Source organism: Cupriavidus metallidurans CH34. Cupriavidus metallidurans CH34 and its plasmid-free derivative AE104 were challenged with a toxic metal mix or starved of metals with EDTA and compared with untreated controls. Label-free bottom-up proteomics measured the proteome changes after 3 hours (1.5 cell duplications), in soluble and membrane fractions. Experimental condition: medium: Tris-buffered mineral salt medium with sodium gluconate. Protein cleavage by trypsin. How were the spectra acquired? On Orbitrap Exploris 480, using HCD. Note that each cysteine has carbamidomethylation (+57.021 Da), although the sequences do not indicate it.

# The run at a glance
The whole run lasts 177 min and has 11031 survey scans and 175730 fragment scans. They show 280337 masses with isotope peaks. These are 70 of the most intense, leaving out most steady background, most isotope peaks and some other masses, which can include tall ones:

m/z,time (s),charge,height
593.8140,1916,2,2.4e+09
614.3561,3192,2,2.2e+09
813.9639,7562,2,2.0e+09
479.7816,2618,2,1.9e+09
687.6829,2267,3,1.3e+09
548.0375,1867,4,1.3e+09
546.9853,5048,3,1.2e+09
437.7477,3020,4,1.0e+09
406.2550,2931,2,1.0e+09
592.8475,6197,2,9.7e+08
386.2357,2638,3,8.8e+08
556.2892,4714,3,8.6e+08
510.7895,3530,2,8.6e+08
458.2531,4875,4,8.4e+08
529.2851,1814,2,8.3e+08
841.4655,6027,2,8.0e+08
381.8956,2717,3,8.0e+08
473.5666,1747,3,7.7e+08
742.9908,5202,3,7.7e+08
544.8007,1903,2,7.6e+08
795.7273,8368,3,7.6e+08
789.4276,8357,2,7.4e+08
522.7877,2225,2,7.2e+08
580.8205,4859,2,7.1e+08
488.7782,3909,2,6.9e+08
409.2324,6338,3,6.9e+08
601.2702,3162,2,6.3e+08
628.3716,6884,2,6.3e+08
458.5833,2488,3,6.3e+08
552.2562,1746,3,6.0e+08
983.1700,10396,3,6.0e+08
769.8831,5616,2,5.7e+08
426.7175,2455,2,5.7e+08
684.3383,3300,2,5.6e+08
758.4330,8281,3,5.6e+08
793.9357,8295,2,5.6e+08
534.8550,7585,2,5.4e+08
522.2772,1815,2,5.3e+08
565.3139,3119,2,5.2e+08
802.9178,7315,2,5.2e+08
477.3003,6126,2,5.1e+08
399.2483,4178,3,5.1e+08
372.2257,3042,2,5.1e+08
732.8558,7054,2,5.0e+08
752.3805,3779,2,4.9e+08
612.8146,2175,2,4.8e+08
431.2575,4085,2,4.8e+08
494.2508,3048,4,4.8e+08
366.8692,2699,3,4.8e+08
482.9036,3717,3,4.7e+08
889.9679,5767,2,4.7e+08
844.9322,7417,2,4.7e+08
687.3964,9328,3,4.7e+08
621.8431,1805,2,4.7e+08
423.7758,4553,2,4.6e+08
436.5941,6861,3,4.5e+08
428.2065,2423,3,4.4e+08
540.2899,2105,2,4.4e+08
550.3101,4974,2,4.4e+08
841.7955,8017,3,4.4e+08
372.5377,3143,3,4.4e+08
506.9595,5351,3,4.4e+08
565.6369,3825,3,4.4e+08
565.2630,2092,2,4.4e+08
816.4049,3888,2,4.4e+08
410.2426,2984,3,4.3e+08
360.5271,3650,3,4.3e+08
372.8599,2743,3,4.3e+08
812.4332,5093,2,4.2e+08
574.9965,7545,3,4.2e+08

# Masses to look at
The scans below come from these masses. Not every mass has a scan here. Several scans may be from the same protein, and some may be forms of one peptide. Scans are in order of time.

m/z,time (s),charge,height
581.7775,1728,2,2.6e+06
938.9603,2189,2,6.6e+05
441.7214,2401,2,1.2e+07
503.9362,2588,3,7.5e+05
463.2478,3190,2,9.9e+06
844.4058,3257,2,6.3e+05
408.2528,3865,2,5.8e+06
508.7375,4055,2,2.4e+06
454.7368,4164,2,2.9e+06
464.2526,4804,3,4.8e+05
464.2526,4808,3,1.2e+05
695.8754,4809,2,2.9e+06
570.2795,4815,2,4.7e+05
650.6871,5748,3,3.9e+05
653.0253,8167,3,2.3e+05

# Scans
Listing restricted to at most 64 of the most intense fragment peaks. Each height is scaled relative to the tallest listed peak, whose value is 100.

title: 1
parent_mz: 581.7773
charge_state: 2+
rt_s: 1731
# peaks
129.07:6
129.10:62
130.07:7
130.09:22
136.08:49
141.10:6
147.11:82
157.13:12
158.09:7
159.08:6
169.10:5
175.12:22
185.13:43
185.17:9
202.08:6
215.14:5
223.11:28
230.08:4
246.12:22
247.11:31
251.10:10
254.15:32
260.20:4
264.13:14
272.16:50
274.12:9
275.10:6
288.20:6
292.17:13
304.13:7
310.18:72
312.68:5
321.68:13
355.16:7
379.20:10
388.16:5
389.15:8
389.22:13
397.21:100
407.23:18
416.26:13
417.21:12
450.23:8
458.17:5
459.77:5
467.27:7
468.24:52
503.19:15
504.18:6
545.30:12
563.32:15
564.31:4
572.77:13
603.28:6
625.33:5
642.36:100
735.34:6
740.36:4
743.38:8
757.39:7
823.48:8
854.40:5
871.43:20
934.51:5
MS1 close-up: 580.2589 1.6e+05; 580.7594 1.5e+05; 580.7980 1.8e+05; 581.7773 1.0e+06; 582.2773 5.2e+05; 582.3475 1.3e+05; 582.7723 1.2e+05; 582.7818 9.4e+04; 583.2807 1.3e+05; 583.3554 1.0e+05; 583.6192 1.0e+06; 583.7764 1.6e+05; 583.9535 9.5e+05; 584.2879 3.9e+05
Peptide candidates: {"QYNDPEQIR": "99%"}
Source protein: Transcriptional regulator, TetR/AcrR-family (Rmet_0901, Q1LPY9)
Annotation: y5 (642.36) | int. PEQI (468.24) | Y immonium (136.08) | y1 (175.12) | y7 (871.43) | b4-H2O (503.19) | a2 (264.13) | parent-H2O^2 (572.77) | y5^2 (321.68) | y3 (416.26) | y4 (545.30) | y6^2 (379.20) | b2-H2O (274.12) | b3-NH3 (389.15) | y6 (757.39) | int. PEQ (355.16) | y1-NH3 (158.09) | b2-NH3 (275.10) | y2 (288.20) | y7-NH3 (854.40) | y5-NH3 (625.33) | b3-H2O (388.16) | y5-H2O^2 (312.68) | y6-NH3 (740.36)

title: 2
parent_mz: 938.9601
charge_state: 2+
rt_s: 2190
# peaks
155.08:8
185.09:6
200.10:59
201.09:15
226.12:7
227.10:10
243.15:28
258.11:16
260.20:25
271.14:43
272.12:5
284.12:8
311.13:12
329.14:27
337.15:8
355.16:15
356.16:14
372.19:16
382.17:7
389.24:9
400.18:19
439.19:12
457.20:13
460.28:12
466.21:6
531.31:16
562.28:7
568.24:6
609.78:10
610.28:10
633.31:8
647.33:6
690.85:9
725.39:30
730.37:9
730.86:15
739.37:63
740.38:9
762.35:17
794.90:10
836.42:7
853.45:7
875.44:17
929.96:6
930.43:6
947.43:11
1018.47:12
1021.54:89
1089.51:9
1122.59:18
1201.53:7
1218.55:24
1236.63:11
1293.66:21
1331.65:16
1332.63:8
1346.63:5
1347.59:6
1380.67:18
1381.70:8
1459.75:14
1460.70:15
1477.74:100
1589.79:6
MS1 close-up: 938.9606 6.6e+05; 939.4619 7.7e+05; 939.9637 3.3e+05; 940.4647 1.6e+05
Peptide candidates: none found

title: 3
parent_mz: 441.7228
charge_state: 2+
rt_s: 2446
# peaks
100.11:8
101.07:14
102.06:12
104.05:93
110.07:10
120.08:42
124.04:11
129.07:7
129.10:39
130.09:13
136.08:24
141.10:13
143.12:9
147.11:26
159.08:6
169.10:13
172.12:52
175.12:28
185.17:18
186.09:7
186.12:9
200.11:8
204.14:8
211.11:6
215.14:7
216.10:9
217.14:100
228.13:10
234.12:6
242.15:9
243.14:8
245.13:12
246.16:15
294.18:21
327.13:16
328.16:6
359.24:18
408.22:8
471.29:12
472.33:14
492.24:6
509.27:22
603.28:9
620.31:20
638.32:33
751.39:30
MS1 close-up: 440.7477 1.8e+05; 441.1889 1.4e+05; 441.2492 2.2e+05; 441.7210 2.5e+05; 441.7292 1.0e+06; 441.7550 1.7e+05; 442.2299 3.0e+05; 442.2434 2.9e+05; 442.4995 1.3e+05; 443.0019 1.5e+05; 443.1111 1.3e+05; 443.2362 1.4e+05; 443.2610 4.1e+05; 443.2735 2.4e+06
Peptide candidates: {"MLETNFK": "99%"}
Source protein: Transcriptional regulator, TetR/AcrR-family (Rmet_0901, Q1LPY9)
Annotation: a2 (217.14) | M immonium (104.05) | F immonium (120.08) | y1-H2O (129.10) | y5 (638.32) | y6 (751.39) | y1 (147.11) | y4 (509.27) | y2 (294.18) | y5-H2O (620.31) | y1-NH3 (130.09) | E immonium (102.06) | b2 (245.13) | int. TN (216.10) | y3 (408.22) | y4-NH3 (492.24)

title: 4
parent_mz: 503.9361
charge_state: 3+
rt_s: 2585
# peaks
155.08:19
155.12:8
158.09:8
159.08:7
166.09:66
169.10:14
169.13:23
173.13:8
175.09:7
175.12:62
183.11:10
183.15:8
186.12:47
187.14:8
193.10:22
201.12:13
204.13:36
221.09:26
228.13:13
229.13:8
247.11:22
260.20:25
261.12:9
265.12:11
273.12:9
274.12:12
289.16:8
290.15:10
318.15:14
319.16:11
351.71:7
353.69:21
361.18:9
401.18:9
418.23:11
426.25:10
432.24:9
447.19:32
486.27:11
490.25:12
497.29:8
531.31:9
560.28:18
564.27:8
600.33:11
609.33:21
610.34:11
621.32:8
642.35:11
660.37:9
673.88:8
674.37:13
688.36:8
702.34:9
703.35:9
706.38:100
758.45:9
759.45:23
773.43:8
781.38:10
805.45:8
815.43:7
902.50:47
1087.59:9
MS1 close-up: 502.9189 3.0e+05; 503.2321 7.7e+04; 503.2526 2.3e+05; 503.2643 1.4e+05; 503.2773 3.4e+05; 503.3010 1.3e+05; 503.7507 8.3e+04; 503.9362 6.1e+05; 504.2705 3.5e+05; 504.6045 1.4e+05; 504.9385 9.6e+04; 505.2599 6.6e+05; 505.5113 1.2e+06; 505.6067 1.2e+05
Peptide candidates: {"YGTTGKPVPGYELK": "99%"}
Source protein: Benzoate-CoA ligase family (bzdA, Q1LP16)
Annotation: y6 (706.38) | y8 (902.50) | int. PGYE (447.19) | b2 (221.09) | y2 (260.20) | a2 (193.10) | y6^2 (353.69) | y5 (609.33) | int. PGY (318.15) | y6-H2O (688.36) | y7 (805.45) | y13^2 (673.88)
Further peaks fit a co-eluting peptide: VM[+15.9949]VQIVDGK/2 at m/z 502.78, with y2 (204.13) | b2 (247.11) | y3 (319.16) | y4 (418.23) | y5 (531.31) | y7 (758.45)

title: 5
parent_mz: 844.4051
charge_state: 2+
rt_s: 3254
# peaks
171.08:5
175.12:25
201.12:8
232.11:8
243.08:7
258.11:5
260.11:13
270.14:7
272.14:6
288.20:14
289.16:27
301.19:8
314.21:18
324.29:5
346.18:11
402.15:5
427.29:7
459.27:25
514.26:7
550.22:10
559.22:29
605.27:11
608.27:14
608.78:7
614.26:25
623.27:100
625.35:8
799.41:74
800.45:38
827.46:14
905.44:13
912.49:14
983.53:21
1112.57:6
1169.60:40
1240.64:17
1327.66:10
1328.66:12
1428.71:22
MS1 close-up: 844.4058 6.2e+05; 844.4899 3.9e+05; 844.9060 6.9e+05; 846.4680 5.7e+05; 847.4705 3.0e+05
Peptide candidates: {"VCTSAGEALPQDIGNR": "99%"}
Source protein: Benzoate-CoA ligase family (bzdA, Q1LP16)
Annotation: y7 (799.41) | y11 (1169.60) | y2 (289.16) | y1 (175.12) | y4 (459.27) | y14 (1428.71) | y9 (983.53) | y12 (1240.64) | y8 (912.49) | b2 (260.11) | y13 iso1 (1328.66) | y3 (346.18) | y13 (1327.66) | a2 (232.11) | y10 (1112.57) | y2-NH3 (272.14) | int. AGE (258.11)

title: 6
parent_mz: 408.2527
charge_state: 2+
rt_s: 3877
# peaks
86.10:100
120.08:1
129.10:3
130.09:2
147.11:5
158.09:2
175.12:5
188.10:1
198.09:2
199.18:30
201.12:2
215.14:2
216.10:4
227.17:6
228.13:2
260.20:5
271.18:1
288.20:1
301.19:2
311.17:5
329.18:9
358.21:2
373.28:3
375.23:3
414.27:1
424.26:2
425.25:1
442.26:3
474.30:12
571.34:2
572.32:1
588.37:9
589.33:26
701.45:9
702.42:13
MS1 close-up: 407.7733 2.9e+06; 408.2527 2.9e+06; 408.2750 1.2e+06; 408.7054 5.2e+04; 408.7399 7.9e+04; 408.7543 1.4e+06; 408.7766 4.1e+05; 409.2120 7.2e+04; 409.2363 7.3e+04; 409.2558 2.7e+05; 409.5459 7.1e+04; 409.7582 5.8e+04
Peptide candidates: {"ILDVSLR": "99%"}
Source protein: Transcriptional regulator, TetR/AcrR-family (Rmet_0901, Q1LPY9)
Annotation: L/I immonium (86.10) | a2 (199.18) | y5 (589.33) | y6 (702.42) | y4 (474.30) | b2 (227.17) | y1 (175.12) | y3 (375.23) | y3-NH3 (358.21) | y1-NH3 (158.09) | int. SL (201.12) | y2-NH3 (271.18) | y2 (288.20)

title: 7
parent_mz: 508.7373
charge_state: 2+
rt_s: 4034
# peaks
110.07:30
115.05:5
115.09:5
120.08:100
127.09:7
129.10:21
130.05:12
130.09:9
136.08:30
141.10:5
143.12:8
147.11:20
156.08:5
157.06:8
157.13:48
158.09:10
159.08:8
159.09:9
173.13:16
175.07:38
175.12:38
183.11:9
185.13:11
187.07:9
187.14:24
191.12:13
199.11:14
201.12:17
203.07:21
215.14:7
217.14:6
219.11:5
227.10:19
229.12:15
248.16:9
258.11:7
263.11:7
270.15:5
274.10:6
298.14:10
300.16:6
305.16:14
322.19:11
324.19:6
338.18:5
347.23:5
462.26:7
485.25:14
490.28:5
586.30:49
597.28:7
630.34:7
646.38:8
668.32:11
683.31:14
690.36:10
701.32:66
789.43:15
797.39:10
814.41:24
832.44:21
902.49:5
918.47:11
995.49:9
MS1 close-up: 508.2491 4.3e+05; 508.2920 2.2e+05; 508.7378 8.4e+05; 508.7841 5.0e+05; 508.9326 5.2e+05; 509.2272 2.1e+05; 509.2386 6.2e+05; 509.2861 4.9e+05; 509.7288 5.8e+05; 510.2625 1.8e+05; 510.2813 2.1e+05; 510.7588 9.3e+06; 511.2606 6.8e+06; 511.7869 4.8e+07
Peptide candidates: {"DSLDTYFR": "99%"}
Source protein: Putative Fis-like DNA-binding protein (Rmet_0428, Q1LRB2)
Annotation: F immonium (120.08) | y5 (701.32) | y4 (586.30) | a2 (175.07) | y1 (175.12) | Y immonium (136.08) | y6 (814.41) | b2 (203.07) | int. SL (201.12) | int. SL-CO (173.13) | int. LD (229.12) | y2-NH3 (305.16) | y3 (485.25) | y5-H2O (683.31) | y2 (322.19) | b3-H2O (298.14) | y6-NH3 (797.39) | y1-NH3 (158.09) | int. SL-H2O (183.11)

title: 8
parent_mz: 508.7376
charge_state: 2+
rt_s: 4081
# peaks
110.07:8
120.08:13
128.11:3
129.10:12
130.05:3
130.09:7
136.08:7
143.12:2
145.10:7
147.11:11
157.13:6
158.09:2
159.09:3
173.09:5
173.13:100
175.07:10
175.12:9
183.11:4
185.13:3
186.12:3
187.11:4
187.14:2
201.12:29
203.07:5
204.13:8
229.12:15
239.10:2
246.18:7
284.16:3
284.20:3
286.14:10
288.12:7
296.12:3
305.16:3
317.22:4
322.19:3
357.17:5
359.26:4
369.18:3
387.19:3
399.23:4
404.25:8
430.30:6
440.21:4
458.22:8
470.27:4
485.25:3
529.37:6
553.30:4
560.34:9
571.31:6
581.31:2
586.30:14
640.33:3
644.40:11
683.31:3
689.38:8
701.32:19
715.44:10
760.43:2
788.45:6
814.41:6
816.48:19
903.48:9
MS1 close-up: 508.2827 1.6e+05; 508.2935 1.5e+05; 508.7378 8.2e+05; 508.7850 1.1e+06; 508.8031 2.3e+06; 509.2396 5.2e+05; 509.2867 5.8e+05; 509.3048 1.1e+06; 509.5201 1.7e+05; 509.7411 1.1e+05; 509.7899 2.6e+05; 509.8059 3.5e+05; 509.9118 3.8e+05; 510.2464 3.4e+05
The same precursor as scan 7. The peaks in common include scan 7's b2, y1, y2, y3, y4, y5 and y6.
Peptide candidates: {"DSLDTYFR": "99%"}
Source protein: Putative Fis-like DNA-binding protein (Rmet_0428, Q1LRB2)
Annotation: y5 (701.32) | y4 (586.30) | F immonium (120.08) | a2 (175.07) | y1 (175.12) | Y immonium (136.08) | y6 (814.41) | b2 (203.07) | y5-H2O (683.31) | y2 (322.19) | y2-NH3 (305.16) | y3 (485.25) | y1-NH3 (158.09)
Further peaks fit a co-eluting peptide: SLTADVALVK/2 at m/z 508.80, with y1 (147.11) | b2 (201.12) | y2 (246.18) | y3 (359.26) | y4 (430.30) | y5 (529.37) | y6 (644.40) | y7 (715.44) | y8 (816.48)

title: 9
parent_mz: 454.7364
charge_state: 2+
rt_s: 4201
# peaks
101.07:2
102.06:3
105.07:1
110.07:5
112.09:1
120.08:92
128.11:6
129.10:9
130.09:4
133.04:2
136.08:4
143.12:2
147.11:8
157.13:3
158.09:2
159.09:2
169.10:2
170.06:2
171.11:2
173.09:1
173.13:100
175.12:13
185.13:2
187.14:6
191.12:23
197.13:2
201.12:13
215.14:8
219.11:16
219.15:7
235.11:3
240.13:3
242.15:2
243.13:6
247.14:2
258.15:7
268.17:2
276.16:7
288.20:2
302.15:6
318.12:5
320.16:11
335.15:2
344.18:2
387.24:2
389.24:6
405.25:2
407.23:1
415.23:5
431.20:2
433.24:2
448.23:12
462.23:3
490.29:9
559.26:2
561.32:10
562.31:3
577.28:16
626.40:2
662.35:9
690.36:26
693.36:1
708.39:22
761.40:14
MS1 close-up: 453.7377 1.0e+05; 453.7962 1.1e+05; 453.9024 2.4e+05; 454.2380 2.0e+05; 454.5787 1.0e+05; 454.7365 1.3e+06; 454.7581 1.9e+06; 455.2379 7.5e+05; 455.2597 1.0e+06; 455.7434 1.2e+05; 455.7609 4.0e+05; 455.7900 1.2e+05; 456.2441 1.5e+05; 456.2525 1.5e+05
Peptide candidates: {"FALEICR": "99%"}
Source protein: Transcriptional regulator, TetR/AcrR-family (Rmet_0901, Q1LPY9)
Annotation: F immonium (120.08) | y5 (690.36) | a2 (191.12) | b2 (219.11) | y4 (577.28) | y6 (761.40) | y1 (175.12) | y3 (448.23) | int. LE-CO (215.14) | int. LE (243.13) | y2-NH3 (318.12) | int. AL-CO (157.13) | E immonium (102.06) | int. AL (185.13) | y1-NH3 (158.09) | y3-NH3 (431.20) | y2 (335.15) | y4-H2O (559.26) | C(cam) immonium (133.04) | R-NH3 immonium (112.09)
Further peaks fit a co-eluting peptide: SIFATLEK/2 at m/z 454.76, with y1 (147.11) | b2 (201.12) | y2 (276.16) | y3 (389.24) | y4 (490.29) | y5 (561.32) | y6 (708.39)

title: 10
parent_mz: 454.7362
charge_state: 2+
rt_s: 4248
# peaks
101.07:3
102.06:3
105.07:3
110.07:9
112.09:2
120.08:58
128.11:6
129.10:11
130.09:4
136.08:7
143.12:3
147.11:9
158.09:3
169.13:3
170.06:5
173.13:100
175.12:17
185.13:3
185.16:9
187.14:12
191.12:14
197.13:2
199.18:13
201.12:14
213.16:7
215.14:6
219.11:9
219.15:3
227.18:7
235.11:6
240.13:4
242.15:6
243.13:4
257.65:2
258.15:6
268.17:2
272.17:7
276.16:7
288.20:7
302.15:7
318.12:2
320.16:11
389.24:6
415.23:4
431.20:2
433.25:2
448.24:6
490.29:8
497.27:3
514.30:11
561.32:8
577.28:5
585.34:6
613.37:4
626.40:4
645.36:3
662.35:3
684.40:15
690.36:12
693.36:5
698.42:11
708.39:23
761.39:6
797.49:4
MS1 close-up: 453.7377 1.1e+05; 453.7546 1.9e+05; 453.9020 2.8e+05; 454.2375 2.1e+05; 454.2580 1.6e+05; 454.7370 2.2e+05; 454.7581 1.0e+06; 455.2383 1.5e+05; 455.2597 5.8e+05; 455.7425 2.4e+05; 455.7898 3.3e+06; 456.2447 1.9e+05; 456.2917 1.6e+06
The same precursor as scan 9. The peaks in common include scan 9's b2, y1, y3, y4, y5 and y6.
Peptide candidates: {"FALEICR": "98%"}
Source protein: Transcriptional regulator, TetR/AcrR-family (Rmet_0901, Q1LPY9)
Annotation: F immonium (120.08) | y1 (175.12) | a2 (191.12) | y5 (690.36) | b2 (219.11) | y3 (448.24) | y6 (761.39) | y4 (577.28) | y1-NH3 (158.09) | E immonium (102.06) | R-NH3 immonium (112.09) | y3-NH3 (431.20) | y2-NH3 (318.12)
Further peaks fit a co-eluting peptide: SIFATLEK/2 at m/z 454.76, with y1 (147.11) | b2 (201.12) | y2 (276.16) | y3 (389.24) | y4 (490.29) | y5 (561.32) | y6 (708.39)

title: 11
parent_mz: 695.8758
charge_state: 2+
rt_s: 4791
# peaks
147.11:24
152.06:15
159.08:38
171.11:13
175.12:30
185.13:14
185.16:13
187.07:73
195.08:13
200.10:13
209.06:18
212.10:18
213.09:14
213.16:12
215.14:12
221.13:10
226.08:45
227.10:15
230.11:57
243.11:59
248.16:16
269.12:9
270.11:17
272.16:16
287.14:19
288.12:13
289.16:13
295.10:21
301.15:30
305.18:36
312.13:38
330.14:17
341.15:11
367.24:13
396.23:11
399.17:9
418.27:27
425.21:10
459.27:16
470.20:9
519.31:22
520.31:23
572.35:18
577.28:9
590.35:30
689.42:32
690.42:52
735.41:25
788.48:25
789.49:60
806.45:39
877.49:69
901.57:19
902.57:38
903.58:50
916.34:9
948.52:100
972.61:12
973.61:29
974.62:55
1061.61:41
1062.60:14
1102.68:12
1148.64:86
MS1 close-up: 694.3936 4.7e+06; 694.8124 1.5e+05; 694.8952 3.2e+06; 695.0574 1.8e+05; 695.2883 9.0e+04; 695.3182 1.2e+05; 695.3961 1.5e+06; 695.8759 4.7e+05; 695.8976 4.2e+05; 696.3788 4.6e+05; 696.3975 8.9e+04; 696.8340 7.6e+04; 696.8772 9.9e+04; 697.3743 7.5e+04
Peptide candidates: {"NQSLAAAYLGINR": "99%"}
Source protein: Putative Fis-like DNA-binding protein (Rmet_0428, Q1LRB2)
Annotation: y9 (948.52) | y11 (1148.64) | y8 (877.49) | b2 (243.11) | b2-NH3 (226.08) | y10 (1061.61) | y7 (806.45) | b3-H2O (312.13) | y1 (175.12) | y6 (735.41) | y5 (572.35) | b3 (330.14) | int. SLA (272.16) | y4 (459.27) | y2 (289.16) | b4-H2O (425.21)
Further peaks fit a co-eluting peptide: GETQALVVATLGTK/2 at m/z 694.39, with y1 (147.11) | b2 (187.07) | y2 (248.16) | b3 (288.12) | y3 (305.18) | y4 (418.27) | y5 (519.31) | y6 (590.35) | y8 (788.48) | y9 (901.57) | y10 (972.61)

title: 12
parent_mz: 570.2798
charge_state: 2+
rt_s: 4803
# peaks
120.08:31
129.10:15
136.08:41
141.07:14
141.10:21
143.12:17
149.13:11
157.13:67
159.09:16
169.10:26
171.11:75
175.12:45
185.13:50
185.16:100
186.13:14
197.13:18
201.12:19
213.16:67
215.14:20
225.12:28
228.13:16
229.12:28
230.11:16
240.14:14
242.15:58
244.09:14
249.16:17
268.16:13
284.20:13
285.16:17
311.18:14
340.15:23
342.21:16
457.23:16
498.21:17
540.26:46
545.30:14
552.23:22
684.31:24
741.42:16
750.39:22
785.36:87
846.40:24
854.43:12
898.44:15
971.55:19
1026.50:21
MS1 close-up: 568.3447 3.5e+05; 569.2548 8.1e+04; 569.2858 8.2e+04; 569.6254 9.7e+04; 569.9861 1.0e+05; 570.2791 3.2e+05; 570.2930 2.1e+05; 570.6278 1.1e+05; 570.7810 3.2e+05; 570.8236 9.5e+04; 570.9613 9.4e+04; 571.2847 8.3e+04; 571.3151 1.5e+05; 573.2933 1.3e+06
Peptide candidates: unidentified

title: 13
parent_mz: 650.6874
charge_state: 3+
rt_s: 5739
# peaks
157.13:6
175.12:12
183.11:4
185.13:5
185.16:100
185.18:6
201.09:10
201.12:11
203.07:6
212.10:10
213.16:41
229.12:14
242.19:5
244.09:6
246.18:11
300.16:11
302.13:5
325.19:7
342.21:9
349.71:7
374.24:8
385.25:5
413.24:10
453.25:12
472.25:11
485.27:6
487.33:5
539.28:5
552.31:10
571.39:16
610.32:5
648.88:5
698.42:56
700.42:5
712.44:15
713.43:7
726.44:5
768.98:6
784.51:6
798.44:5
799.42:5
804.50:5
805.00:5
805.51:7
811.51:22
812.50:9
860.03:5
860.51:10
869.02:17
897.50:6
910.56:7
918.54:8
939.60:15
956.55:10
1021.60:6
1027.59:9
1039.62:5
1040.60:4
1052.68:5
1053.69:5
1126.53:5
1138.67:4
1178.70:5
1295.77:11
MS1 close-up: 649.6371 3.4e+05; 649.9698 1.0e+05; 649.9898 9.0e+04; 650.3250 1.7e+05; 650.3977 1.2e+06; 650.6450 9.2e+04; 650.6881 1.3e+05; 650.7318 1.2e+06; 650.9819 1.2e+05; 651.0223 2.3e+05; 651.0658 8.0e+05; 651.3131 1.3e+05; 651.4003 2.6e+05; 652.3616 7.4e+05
Peptide candidates: no peptide assigned

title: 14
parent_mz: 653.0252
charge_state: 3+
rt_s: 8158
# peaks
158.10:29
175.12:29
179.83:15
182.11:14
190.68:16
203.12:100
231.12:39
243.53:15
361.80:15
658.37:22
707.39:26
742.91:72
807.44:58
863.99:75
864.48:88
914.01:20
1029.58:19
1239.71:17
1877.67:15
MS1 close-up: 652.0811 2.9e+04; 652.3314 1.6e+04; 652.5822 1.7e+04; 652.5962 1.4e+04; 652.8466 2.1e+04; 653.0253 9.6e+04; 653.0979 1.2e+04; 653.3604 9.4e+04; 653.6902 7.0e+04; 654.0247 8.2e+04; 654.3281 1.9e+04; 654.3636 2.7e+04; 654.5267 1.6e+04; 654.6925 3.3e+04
Peptide candidates: {"MVLEAVERPLLEAVMTR": "90%"}
Source protein: Putative Fis-like DNA-binding protein (Rmet_0428, Q1LRB2)
Annotation: a2 (203.12) | y15^2 iso1 (864.48) | y15^2 (863.99) | y13^2 (742.91) | y14^2 (807.44) | b2 (231.12) | y1 (175.12) | y12^2 (707.39) | y9 (1029.58)

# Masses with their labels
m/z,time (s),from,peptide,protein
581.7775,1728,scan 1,QYNDPEQIR,"Transcriptional regulator, TetR/AcrR-family (Q1LPY9)"
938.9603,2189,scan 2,unknown,-
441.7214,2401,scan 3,MLETNFK,"Transcriptional regulator, TetR/AcrR-family (Q1LPY9)"
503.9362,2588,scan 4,YGTTGKPVPGYELK,bzdA
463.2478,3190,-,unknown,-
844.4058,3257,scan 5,VCTSAGEALPQDIGNR,bzdA
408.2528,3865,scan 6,ILDVSLR,"Transcriptional regulator, TetR/AcrR-family (Q1LPY9)"
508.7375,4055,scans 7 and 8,DSLDTYFR,Putative Fis-like DNA-binding protein (Q1LRB2)
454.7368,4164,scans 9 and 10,FALEICR,"Transcriptional regulator, TetR/AcrR-family (Q1LPY9)"
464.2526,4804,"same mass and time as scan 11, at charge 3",NQSLAAAYLGINR,Putative Fis-like DNA-binding protein (Q1LRB2)
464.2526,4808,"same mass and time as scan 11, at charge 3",NQSLAAAYLGINR,Putative Fis-like DNA-binding protein (Q1LRB2)
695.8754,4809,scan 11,NQSLAAAYLGINR,Putative Fis-like DNA-binding protein (Q1LRB2)
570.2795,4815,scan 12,unknown,-
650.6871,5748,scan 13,unknown,-
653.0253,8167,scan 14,MVLEAVERPLLEAVMTR,Putative Fis-like DNA-binding protein (Q1LRB2)

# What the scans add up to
- Scans 1, 3, 6, 9 and 10: 4 peptides of Transcriptional regulator, TetR/AcrR-family (Rmet_0901, Q1LPY9). These scans cover residues 16-22, 117-123, 132-138 and 178-186 of its 236 residues.
- Scans 4 and 5: 2 peptides of Benzoate-CoA ligase family (bzdA, Q1LP16). These scans cover residues 316-331 and 363-376 of its 549 residues.
- Scans 7, 8, 11 and 14: 3 peptides of Putative Fis-like DNA-binding protein (Rmet_0428, Q1LRB2). These scans cover residues 12-19, 32-48 and 52-64 of its 77 residues.